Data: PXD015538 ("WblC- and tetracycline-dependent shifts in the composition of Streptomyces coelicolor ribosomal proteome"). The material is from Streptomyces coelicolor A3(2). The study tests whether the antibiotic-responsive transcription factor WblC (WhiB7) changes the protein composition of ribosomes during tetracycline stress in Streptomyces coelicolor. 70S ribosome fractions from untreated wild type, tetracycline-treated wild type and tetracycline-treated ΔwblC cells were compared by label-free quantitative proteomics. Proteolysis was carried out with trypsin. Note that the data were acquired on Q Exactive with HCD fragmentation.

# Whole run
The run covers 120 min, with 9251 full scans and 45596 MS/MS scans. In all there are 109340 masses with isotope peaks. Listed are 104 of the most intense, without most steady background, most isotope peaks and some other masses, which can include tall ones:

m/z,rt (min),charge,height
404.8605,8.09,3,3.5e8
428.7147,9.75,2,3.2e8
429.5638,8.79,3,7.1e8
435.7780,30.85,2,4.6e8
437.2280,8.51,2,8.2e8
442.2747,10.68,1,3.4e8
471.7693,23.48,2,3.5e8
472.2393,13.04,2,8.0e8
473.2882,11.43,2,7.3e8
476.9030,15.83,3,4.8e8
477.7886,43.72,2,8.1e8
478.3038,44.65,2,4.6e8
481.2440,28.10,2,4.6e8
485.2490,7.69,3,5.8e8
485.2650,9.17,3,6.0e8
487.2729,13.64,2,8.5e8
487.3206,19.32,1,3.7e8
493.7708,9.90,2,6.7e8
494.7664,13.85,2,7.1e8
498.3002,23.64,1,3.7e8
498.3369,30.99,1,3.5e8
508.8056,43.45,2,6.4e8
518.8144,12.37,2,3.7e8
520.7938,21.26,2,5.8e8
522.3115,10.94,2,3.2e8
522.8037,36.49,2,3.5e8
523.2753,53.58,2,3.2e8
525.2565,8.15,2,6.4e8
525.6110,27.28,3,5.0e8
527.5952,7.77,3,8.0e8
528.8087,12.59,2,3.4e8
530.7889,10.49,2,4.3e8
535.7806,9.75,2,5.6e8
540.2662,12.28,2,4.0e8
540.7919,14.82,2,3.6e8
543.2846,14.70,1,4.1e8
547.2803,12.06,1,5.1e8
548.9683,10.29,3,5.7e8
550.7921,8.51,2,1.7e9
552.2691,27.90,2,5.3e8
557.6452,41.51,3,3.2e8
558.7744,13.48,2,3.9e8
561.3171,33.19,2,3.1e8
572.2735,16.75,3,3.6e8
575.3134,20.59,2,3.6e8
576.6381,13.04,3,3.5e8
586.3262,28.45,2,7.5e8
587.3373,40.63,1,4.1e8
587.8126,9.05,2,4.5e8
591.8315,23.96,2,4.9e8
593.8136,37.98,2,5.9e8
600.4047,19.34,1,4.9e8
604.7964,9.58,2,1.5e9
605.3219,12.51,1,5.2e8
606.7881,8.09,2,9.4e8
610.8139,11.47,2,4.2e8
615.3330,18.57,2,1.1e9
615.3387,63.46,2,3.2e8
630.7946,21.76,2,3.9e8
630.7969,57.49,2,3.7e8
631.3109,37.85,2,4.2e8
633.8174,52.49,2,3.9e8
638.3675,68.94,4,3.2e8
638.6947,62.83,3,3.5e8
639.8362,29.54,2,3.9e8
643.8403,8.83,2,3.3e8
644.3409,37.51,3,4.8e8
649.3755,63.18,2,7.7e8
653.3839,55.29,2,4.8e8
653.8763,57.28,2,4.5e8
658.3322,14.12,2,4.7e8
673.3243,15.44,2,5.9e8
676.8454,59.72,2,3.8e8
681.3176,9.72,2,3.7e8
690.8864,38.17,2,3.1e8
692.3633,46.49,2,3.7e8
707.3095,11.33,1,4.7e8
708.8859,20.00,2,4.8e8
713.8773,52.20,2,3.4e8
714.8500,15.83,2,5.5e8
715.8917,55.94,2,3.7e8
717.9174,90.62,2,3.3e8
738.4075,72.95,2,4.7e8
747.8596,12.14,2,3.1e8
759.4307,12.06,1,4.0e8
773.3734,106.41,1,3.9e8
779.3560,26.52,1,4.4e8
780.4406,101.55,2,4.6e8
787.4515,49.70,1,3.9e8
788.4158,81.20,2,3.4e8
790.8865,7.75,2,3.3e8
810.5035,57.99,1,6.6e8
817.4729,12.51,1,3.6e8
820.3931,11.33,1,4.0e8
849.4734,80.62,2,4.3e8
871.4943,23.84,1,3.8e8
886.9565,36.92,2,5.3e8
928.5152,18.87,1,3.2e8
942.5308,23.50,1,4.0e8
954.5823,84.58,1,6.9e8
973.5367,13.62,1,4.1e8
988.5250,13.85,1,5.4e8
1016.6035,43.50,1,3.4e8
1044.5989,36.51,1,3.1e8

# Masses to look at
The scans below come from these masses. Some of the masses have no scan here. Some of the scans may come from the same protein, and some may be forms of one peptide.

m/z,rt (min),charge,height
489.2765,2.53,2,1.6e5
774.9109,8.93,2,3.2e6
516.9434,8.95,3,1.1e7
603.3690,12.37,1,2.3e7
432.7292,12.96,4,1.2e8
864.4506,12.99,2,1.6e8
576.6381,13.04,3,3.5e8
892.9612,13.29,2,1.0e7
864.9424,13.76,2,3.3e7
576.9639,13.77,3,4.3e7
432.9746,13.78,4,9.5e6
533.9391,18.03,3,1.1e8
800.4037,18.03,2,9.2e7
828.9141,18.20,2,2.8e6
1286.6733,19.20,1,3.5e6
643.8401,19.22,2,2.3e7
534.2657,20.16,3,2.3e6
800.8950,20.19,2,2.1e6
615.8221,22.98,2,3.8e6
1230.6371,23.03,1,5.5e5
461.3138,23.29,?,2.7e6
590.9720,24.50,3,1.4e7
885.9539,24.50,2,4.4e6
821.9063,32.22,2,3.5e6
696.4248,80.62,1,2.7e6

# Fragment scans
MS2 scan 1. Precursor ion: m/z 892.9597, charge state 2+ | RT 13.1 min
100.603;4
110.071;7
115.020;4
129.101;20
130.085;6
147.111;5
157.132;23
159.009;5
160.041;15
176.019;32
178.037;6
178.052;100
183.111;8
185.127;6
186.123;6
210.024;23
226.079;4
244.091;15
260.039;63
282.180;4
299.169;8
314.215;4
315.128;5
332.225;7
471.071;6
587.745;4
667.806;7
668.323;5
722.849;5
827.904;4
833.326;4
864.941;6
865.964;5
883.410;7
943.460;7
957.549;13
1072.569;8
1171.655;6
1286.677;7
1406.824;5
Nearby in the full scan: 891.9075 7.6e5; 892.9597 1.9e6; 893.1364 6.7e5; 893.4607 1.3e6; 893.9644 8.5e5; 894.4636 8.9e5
Peak labels: y(1) +K 147.111, y(2) +K(+57.02) 332.225, y(8) 957.549, y(9) +D 1072.569, y(10) +V 1171.655, y(11) +D 1286.677, b(2) +AL 185.127, b(3) +N 299.169, y(1)-H2O 129.101, y(1)-NH3 130.085, y(2)-H2O 314.215, a(2) 157.132
Leading candidate: ALNEADVDNNRGALK(+57.02)K (0.90)
Source protein: Small ribosomal subunit protein uS9 (rpsI, Q53875)

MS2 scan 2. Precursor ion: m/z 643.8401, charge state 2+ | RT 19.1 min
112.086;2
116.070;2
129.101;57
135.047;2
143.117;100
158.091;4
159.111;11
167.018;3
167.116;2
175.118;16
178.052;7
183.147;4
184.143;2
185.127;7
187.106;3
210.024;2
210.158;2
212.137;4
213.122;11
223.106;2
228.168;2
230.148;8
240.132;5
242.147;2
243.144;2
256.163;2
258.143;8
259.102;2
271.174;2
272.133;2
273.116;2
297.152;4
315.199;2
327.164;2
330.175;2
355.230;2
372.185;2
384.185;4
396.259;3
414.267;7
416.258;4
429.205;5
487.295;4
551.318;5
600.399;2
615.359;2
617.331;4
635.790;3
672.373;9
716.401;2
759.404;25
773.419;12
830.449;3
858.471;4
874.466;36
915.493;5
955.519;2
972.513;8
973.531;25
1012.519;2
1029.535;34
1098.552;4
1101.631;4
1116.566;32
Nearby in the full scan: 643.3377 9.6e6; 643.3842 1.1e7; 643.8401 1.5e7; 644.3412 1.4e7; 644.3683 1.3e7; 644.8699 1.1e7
Peak labels: y(1) +R 175.118, y(4) +GAL 416.258, y(5) +A 487.295, y(7) +GQ 672.373, y(8) +S 759.404, y(9) +V 858.471, y(10) +G 915.493, y(11) +G 972.513, y(12) +G 1029.535, y(13) +S 1116.566, b(2) +(+57.02)-IS 258.143, b(4) +GG 372.185, b(5) +G 429.205, y(1)-NH3 158.091, y(2)-NH3 271.174, y(13)-H2O 1098.552, b(2)-H2O 240.132, b(3)-H2O 297.152, a(1) 143.117, a(2) 230.148, int(VS-CO) 159.111, int(AL) 185.127, int(VS) 187.106, int(GAL) 242.147, int(SGGG) 259.102, int(SGQ) 273.116, immonium R-NH3 112.086
Leading candidate: (+57.02)-ISGGGVSGQAGALR (0.85)
Source protein: Small ribosomal subunit protein uS9 (rpsI, Q53875)

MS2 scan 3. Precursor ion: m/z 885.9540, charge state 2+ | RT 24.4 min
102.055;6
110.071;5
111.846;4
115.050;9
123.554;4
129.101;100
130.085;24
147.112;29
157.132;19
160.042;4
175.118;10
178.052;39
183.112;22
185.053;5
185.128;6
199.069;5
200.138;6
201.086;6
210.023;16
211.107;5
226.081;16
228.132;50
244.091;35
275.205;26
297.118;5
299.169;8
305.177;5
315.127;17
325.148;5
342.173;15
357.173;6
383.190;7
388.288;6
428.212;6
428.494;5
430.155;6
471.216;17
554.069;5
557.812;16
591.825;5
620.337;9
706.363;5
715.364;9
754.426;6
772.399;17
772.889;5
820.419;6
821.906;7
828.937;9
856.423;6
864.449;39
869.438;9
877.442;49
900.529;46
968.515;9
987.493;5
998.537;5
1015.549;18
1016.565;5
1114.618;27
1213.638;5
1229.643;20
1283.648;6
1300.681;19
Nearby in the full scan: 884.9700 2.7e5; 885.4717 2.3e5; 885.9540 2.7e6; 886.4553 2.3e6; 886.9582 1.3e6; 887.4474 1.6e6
Peak labels: y(1) +K 147.112, y(2) +K 275.205, y(3) +L 388.288, y(8) 900.529, y(9) +D 1015.549, y(10) +V 1114.618, y(10)++ 557.812, y(11) +D 1229.643, y(12) +A 1300.681, y(13)++ +E 715.364, y(14)++ +N 772.399, y(15)++ +L 828.937, b(1) +(+43.01)-A 115.050, b(2) +L 228.132, b(3) +N 342.173, b(4) +E 471.216, y(1)-H2O 129.101, y(1)-NH3 130.085, y(9)-NH3 998.537, y(12)-NH3 1283.648, y(13)-H2O++ 706.363, y(15)-NH3++ 820.419, b(3)-NH3 325.148, a(2) 200.138, precursor-NH3++ 877.442, int(AL-CO) 157.132, int(AL) 185.128, int(EA) 201.086, int(NE-H2O) 226.081, int(NE) 244.091, int(NEA-H2O) 297.118, int(NEA) 315.127, int(LNE) 357.173, int(LNEA) 428.212, int(NEAD) 430.155, immonium E 102.055
Leading candidate: (+43.01)-ALNEADVDNNRGALKK (0.85)
Source protein: Small ribosomal subunit protein uS9 (rpsI, Q53875)

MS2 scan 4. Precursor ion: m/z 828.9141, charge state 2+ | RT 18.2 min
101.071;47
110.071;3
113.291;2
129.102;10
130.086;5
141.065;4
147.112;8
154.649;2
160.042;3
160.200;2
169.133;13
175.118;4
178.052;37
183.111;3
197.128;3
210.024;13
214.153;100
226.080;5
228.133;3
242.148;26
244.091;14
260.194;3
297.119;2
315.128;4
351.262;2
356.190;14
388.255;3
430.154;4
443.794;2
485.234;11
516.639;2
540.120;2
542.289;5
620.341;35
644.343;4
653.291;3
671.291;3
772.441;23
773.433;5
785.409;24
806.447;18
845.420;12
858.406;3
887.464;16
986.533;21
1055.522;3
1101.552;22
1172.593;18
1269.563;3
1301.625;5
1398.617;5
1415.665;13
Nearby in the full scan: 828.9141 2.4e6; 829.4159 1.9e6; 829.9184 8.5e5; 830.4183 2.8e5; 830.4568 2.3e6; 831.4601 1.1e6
Peak labels: y(1) +K 147.112, y(2) +L 260.194, y(4) +GA 388.255, y(7) +NNR 772.441, y(8) +D 887.464, y(9) +V 986.533, y(10) +D 1101.552, y(11) +A 1172.593, y(12) +E 1301.625, y(13) +N 1415.665, b(2) +(+57.02)-AL 242.148, b(3) +N 356.190, b(4) +E 485.234, b(6) +AD 671.291, b(11) 1269.563, y(1)-H2O 129.102, y(1)-NH3 130.086, y(10)-H2O++ 542.289, b(6)-H2O 653.291, a(1) 101.071, a(2) 214.153, int(NE-H2O) 226.080, int(LN) 228.133, int(NE) 244.091, int(NEA-H2O) 297.119, int(NEA) 315.128, int(NEAD) 430.154
Leading candidate: (+57.02)-ALNEADVDNNRGALK (0.70)
Source protein: Small ribosomal subunit protein uS9 (rpsI, Q53875), if the peptide is right

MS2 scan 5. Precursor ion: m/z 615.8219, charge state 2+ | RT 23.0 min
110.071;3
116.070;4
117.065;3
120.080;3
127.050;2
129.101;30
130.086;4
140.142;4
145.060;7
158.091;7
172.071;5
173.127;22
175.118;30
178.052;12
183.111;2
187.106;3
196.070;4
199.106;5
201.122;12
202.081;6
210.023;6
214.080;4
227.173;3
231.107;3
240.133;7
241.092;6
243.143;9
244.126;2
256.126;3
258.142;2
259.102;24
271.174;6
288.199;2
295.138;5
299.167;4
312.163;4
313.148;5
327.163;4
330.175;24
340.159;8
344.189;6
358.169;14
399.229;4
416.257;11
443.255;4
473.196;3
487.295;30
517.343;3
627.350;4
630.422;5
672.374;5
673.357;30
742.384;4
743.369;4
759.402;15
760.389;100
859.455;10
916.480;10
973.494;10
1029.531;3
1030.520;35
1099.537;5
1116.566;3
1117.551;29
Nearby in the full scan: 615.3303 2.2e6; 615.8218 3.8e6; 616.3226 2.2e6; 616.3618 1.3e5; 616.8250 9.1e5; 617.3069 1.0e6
Compared with scan 2, this peptide measures about 56.04 Da lighter. The peaks in common include that scan's y(1), y(4) and y(5). Shifted by that mass: scan 2's y(10) to 859.455 (y(9) here), y(11) to 916.480 (y(10) here), y(12) to 973.494 (y(11) here).
Peak labels: y(1) +R 175.118, y(2) +L 288.199, y(4) +GA 416.257, y(5) +A 487.295, y(7) +GQ(+0.98) 673.357, y(8) +S 760.389, y(9) +V 859.455, y(10) +G 916.480, y(11) +G 973.494, y(12) +G 1030.520, y(13) +S 1117.551, b(2) +IS 201.122, b(3) +G 258.142, y(1)-NH3 158.091, y(2)-NH3 271.174, y(4)-NH3 399.229, y(8)-H2O 742.384, y(8)-NH3 743.369, y(13)-H2O 1099.537, b(2)-H2O 183.111, b(3)-H2O 240.133, a(2) 173.127, int(SG-CO) 117.065, int(SG-H2O) 127.050, int(SG) 145.060, int(GGG) 172.071, int(VS) 187.106, int(SGG) 202.081, int(GVS) 244.126, int(SGGG) 259.102
Leading candidate: ISGGGVSGQ(+0.98)AGALR (0.95)
Source protein: Small ribosomal subunit protein uS9 (rpsI, Q53875)

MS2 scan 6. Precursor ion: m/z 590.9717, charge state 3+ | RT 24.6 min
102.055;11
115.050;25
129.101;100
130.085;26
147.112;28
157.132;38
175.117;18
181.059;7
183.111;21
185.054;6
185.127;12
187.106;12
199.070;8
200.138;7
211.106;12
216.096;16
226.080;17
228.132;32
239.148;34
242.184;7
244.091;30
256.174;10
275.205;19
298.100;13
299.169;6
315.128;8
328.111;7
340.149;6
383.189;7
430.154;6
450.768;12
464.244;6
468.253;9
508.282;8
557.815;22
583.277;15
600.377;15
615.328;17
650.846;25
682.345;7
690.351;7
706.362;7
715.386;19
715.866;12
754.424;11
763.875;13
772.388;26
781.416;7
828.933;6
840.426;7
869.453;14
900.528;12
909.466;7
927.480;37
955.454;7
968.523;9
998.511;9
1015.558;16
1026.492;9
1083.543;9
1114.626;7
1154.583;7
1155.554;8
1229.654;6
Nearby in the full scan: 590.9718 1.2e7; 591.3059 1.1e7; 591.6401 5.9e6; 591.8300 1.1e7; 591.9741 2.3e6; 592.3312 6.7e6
The same neutral mass as scan 3, at another charge and at about the same time. Recurring here: scan 3's y(2), y(8), y(9), y(10), y(10)++, y(11), y(14)++ and y(15)++.
Peak labels: y(1) +K 147.112, y(2) +K 275.205, y(8) 900.528, y(8)++ 450.768, y(9) +D 1015.558, y(9)++ 508.282, y(10) +V 1114.626, y(10)++ 557.815, y(11) +D 1229.654, y(11)++ 615.328, y(12)++ +A 650.846, y(14)++ +NE 772.388, y(15)++ +L 828.933, b(1) +(+43.01)-A 115.050, b(2) +L 228.132, y(1)-H2O 129.101, y(1)-NH3 130.085, y(13)-H2O++ 706.362, y(14)-NH3++ 763.875, a(2) 200.138, int(NEA) 315.128, int(NEAD) 430.154, immonium E 102.055
Leading candidate: (+43.01)-ALNEADVDNNRGALKK (0.85)
Source protein: Small ribosomal subunit protein uS9 (rpsI, Q53875)

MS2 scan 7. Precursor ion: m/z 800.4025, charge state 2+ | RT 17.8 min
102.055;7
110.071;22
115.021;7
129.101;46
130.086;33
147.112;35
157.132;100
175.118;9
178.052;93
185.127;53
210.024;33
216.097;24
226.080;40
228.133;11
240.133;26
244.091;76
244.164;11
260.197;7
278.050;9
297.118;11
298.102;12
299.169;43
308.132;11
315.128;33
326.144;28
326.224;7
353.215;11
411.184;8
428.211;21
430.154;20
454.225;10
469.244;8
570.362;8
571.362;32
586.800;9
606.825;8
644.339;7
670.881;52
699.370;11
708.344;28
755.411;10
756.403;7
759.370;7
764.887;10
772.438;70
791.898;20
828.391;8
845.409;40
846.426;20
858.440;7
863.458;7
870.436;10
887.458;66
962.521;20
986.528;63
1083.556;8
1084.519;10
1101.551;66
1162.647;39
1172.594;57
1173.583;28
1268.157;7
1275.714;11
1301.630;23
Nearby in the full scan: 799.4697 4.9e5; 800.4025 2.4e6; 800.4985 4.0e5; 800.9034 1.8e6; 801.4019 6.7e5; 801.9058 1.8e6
Relative to scan 1, this peptide measures about 185.11 Da lighter. Recurring here: that scan's b(2), b(3) and y(1). Moved by the same mass: that scan's y(8) to 772.438 (y(7) here), y(9) to 887.458 (y(8) here), y(10) to 986.528 (y(9) here), y(11) to 1101.551 (y(10) here).
Peak labels: y(1) +K 147.112, y(2) +L 260.197, y(7) 772.438, y(8) +D 887.458, y(9) +V 986.528, y(10) +D 1101.551, y(11) +A 1172.594, y(11)++ 586.800, y(12) +E 1301.630, y(13)++ +N 708.344, y(14)++ +L 764.887, b(2) +AL 185.127, b(3) +N 299.169, b(4) +E 428.211, y(1)-H2O 129.101, y(1)-NH3 130.086, y(7)-NH3 755.411, y(8)-NH3 870.436, y(10)-H2O 1083.556, b(4)-NH3 411.184, a(2) 157.132, int(NE-CO) 216.097, int(NE-H2O) 226.080, int(LN) 228.133, int(NE) 244.091, int(NEA-H2O) 297.118, int(NEA) 315.128, int(NEAD) 430.154, immonium E 102.055
Leading candidate: ALNEADVDNNRGALK (0.99)
Source protein: Small ribosomal subunit protein uS9 (rpsI, Q53875)
Apparently also in the isolation window: TSHITVVVSSKEGTR, charge 2, m/z 800.93; its peaks: y(1) 175.118, b(3) 326.144, y(8) 863.458, y(9) 962.521, y(12) 1275.714

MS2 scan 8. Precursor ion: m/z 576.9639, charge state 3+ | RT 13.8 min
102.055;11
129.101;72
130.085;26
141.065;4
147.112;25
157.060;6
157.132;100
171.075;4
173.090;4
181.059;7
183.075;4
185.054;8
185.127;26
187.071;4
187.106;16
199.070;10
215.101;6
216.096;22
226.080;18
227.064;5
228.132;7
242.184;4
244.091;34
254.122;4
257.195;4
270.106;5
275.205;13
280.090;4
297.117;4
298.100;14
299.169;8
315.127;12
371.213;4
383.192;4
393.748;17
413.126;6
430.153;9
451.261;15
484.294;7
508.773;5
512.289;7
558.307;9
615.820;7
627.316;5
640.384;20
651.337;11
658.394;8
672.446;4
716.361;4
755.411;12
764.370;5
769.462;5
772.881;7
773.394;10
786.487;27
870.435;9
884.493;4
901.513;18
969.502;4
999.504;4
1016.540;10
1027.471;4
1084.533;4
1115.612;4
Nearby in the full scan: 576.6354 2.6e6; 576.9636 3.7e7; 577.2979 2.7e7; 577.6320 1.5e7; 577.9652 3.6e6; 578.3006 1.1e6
Against scan 1, this peptide measures about 56.03 Da lighter. Shared peaks include that scan's b(2), b(3) and y(1). Moved by the same mass: scan 1's y(8) to 901.513, y(9) to 1016.540, y(10) to 1115.612.
Peak labels: y(1) +K 147.112, y(2) +K 275.205, y(6) 672.446, y(7) +N 786.487, y(7)++ 393.748, y(8) +N(+0.98) 901.513, y(8)++ 451.261, y(9) +D 1016.540, y(9)++ 508.773, y(10) +V 1115.612, y(10)++ 558.307, y(11)++ +D 615.820, y(12)++ +A 651.337, y(14)++ +NE 772.881, b(2) +AL 185.127, b(3) +N 299.169, y(1)-H2O 129.101, y(1)-NH3 130.085, y(2)-H2O 257.195, y(7)-NH3 769.462, y(8)-NH3 884.493, y(9)-NH3 999.504, y(14)-NH3++ 764.370, a(2) 157.132, int(AD) 187.071, int(DV-CO) 187.106, int(DV) 215.101, int(NE-CO) 216.096, int(NE-H2O) 226.080, int(LN) 228.132, int(LK) 242.184, int(NE) 244.091, int(NEA-H2O) 297.117, int(NEA) 315.127, int(NEAD) 430.153, immonium E 102.055
Leading candidate: ALNEADVDN(+0.98)NRGALKK (0.99)
Source protein: Small ribosomal subunit protein uS9 (rpsI, Q53875)

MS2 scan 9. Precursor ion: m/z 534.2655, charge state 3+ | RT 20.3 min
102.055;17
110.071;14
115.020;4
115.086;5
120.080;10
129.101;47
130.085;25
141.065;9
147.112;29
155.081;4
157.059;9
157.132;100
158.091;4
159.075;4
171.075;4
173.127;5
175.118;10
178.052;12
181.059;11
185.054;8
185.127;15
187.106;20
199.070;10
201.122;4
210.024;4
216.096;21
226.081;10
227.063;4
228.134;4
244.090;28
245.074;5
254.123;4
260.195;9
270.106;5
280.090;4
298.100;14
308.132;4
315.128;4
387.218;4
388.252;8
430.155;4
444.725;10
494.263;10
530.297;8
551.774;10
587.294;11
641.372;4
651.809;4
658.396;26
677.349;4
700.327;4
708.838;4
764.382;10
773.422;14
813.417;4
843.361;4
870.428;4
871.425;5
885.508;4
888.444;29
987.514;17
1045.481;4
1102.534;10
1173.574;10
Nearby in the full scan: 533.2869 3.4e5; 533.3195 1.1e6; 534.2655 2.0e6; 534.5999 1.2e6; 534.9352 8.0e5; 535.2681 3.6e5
Against scan 7, this peptide measures about 0.98 Da heavier. Recurring here: that scan's b(2), y(1) and y(2). Shifted by that mass: scan 7's y(7) to 773.422, y(8) to 888.444, y(9) to 987.514, y(10) to 1102.534, y(11) to 1173.574.
Peak labels: y(1) +K 147.112, y(2) +L 260.195, y(4) +GA 388.252, y(6) +NR 658.396, y(7) +N(+0.98) 773.422, y(7)++ 387.218, y(8) +D 888.444, y(8)++ 444.725, y(9) +V 987.514, y(9)++ 494.263, y(10) +D 1102.534, y(10)++ 551.774, y(11) +A 1173.574, y(11)++ 587.294, y(12)++ +E 651.809, y(13)++ +N 708.838, b(2) +AL 185.127, y(1)-H2O 129.101, y(1)-NH3 130.085, y(6)-NH3 641.372, y(8)-H2O 870.428, y(8)-NH3 871.425, y(13)-NH3++ 700.327, a(2) 157.132, int(NE-CO) 216.096, int(NE-H2O) 226.081, int(LN) 228.134, int(NE) 244.090, int(NEA) 315.128, int(NEAD) 430.155, immonium E 102.055
Leading candidate: ALNEADVDN(+0.98)NRGALK (0.98)
Source protein: Small ribosomal subunit protein uS9 (rpsI, Q53875)

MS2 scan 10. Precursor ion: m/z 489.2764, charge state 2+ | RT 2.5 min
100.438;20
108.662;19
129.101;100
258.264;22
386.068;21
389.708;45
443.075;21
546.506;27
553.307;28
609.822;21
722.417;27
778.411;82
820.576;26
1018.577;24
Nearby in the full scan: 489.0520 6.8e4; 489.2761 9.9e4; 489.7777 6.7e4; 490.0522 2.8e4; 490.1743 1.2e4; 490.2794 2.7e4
Peak labels: y(4) 553.307, y(6) +PQ 778.411, y(6)++ 389.708
Leading candidate: KAPQYSKR (0.90)
Source protein: Small ribosomal subunit protein uS9 (rpsI, Q53875)

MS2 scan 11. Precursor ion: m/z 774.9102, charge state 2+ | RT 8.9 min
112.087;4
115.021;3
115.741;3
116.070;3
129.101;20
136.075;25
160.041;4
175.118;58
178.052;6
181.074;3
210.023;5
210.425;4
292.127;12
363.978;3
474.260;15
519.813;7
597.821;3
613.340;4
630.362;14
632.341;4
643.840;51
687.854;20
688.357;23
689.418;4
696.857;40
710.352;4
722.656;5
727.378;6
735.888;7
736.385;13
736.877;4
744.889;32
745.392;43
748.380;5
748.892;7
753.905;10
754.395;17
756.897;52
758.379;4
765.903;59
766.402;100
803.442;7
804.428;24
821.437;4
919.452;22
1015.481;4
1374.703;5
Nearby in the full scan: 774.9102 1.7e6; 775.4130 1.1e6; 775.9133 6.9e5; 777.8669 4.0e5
Peak labels: y(1) +R 175.118, y(4) +AVE 474.260, y(5) +R 630.362, y(6) +D 745.392, b(3) +AGY 292.127, b(7) 804.428, b(8) +D 919.452, b(12) 1374.703, b(12)++ 687.854, y(5)-NH3 613.340, y(6)-H2O 727.378, precursor-H2O++ 765.903, precursor-NH3++ 766.402, immonium R-NH3 112.087, immonium Y 136.075, b(12)++ isotope 688.357
Leading candidate: AGYLKRDDRAVER (0.99)
Source protein: Small ribosomal subunit protein uS9 (rpsI, Q53875)

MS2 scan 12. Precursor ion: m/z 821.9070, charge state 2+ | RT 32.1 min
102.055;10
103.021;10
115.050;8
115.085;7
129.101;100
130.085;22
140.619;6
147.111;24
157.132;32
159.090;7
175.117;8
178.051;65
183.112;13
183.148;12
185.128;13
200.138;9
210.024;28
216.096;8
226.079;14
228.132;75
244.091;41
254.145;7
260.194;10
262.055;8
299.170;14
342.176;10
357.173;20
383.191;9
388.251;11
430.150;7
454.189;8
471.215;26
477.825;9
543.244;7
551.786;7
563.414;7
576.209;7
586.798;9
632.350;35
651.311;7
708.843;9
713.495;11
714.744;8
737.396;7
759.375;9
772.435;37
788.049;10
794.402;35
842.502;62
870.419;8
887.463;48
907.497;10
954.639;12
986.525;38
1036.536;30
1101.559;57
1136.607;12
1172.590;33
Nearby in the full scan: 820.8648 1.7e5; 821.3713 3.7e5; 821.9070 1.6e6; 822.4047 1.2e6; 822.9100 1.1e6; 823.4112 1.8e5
Compared with scan 7, this peptide measures about 43.01 Da heavier. Recurring here: that scan's y(1), y(2), y(7), y(8), y(9), y(10), y(11) and y(11)++. Shifted by that mass: scan 7's b(2) to 228.132, b(3) to 342.176, b(4) to 471.215.
Peak labels: y(1) +K 147.111, y(2) +L 260.194, y(4) +GA 388.251, y(7) +NNR 772.435, y(8) +D 887.463, y(9) +V 986.525, y(10) +D 1101.559, y(11) +A 1172.590, y(11)++ 586.798, y(12)++ +E 651.311, b(1) +(+43.01)-A 115.050, b(2) +L 228.132, b(3) +N 342.176, b(4) +E 471.215, y(1)-H2O 129.101, y(1)-NH3 130.085, b(4)-NH3 454.189, a(2) 200.138, int(LNE) 357.173, int(NEAD) 430.150, immonium E 102.055
Leading candidate: (+43.01)-ALNEADVDNNRGALK (0.75)
Source protein: Small ribosomal subunit protein uS9 (rpsI, Q53875), if the peptide is right

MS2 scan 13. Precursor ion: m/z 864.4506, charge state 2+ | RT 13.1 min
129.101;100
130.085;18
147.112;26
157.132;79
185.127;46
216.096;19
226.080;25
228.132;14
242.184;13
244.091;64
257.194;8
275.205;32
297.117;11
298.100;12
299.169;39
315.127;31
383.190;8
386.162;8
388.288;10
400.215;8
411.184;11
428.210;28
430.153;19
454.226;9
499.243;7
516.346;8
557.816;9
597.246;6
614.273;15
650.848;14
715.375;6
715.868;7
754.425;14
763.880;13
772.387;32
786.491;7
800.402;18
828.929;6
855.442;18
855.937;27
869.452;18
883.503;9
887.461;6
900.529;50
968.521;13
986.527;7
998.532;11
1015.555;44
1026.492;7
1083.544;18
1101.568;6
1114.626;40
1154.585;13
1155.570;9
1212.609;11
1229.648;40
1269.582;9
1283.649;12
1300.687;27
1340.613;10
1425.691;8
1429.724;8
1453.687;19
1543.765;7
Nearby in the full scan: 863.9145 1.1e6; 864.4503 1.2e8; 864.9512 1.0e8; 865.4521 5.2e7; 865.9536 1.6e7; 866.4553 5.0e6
Relative to scan 1, the neutral mass is about 57.02 Da lighter. Shared peaks include that scan's b(2), b(3) and y(1). Moved by the same mass: that scan's y(2) to 275.205, y(8) to 900.529, y(9) to 1015.555, y(10) to 1114.626, y(11) to 1229.648.
Peak labels: y(1) +K 147.112, y(2) +K 275.205, y(3) +L 388.288, y(5) +GA 516.346, y(7) +NR 786.491, y(8) +N 900.529, y(9) +D 1015.555, y(10) +V 1114.626, y(10)++ 557.816, y(11) +D 1229.648, y(12) +A 1300.687, y(12)++ 650.848, y(13) +E 1429.724, y(14) +N 1543.765, y(14)++ 772.387, y(15)++ +L 828.929, b(2) +AL 185.127, b(3) +N 299.169, b(4) +E 428.210, b(5) +A 499.243, b(6) +D 614.273, b(12) 1269.582, b(13) +A 1340.613, b(14) +L 1453.687, y(1)-H2O 129.101, y(1)-NH3 130.085, y(2)-H2O 257.194, y(8)-NH3 883.503, y(9)-NH3 998.532, y(12)-NH3 1283.649, y(14)-NH3++ 763.880, b(4)-NH3 411.184, b(6)-NH3 597.246, a(2) 157.132, a(4) 400.215, a(14) 1425.691, precursor-H2O++ 855.442, precursor-NH3++ 855.937, int(NE-CO) 216.096, int(NE-H2O) 226.080, int(LN) 228.132, int(LK) 242.184, int(NE) 244.091, int(NEA-H2O) 297.117, int(NEA) 315.127, int(NEAD) 430.153
Leading candidate: ALNEADVDNNRGALKK (0.99)
Source protein: Small ribosomal subunit protein uS9 (rpsI, Q53875)

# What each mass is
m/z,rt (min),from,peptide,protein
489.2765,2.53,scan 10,KAPQYSKR,rpsI
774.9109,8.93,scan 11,AGYLKRDDRAVER,rpsI
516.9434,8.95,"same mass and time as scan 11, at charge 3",AGYLKRDDRAVER,rpsI
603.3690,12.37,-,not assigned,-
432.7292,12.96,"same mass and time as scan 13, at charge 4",ALNEADVDNNRGALKK,rpsI
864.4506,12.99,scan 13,ALNEADVDNNRGALKK,rpsI
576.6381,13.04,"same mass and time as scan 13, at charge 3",ALNEADVDNNRGALKK,rpsI
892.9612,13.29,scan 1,ALNEADVDNNRGALK(+57.02)K,rpsI
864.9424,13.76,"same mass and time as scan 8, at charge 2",ALNEADVDN(+0.98)NRGALKK,rpsI
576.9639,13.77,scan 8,ALNEADVDN(+0.98)NRGALKK,rpsI
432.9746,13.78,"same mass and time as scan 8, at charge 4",ALNEADVDN(+0.98)NRGALKK,rpsI
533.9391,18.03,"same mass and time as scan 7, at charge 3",ALNEADVDNNRGALK,rpsI
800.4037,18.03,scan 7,ALNEADVDNNRGALK,rpsI
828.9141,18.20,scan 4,(+57.02)-ALNEADVDNNRGALK (uncertain),"rpsI, if the peptide is right"
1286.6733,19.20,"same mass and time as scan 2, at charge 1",(+57.02)-ISGGGVSGQAGALR,rpsI
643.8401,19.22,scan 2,(+57.02)-ISGGGVSGQAGALR,rpsI
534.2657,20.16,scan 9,ALNEADVDN(+0.98)NRGALK,rpsI
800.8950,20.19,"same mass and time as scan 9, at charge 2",ALNEADVDN(+0.98)NRGALK,rpsI
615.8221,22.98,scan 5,ISGGGVSGQ(+0.98)AGALR,rpsI
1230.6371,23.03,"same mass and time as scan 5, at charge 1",ISGGGVSGQ(+0.98)AGALR,rpsI
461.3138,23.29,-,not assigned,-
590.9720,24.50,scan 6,(+43.01)-ALNEADVDNNRGALKK,rpsI
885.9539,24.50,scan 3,(+43.01)-ALNEADVDNNRGALKK,rpsI
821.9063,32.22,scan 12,(+43.01)-ALNEADVDNNRGALK (uncertain),"rpsI, if the peptide is right"
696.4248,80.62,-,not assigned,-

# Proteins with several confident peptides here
- Scans 1, 2, 3, 5, 6, 7, 8, 9, 10, 11 and 13: 5 peptides of Small ribosomal subunit protein uS9 (rpsI, Q53875). These scans cover residues 106-119, 125-153 and 163-170 of its 170 residues. Scans 4 and 12 may belong here too.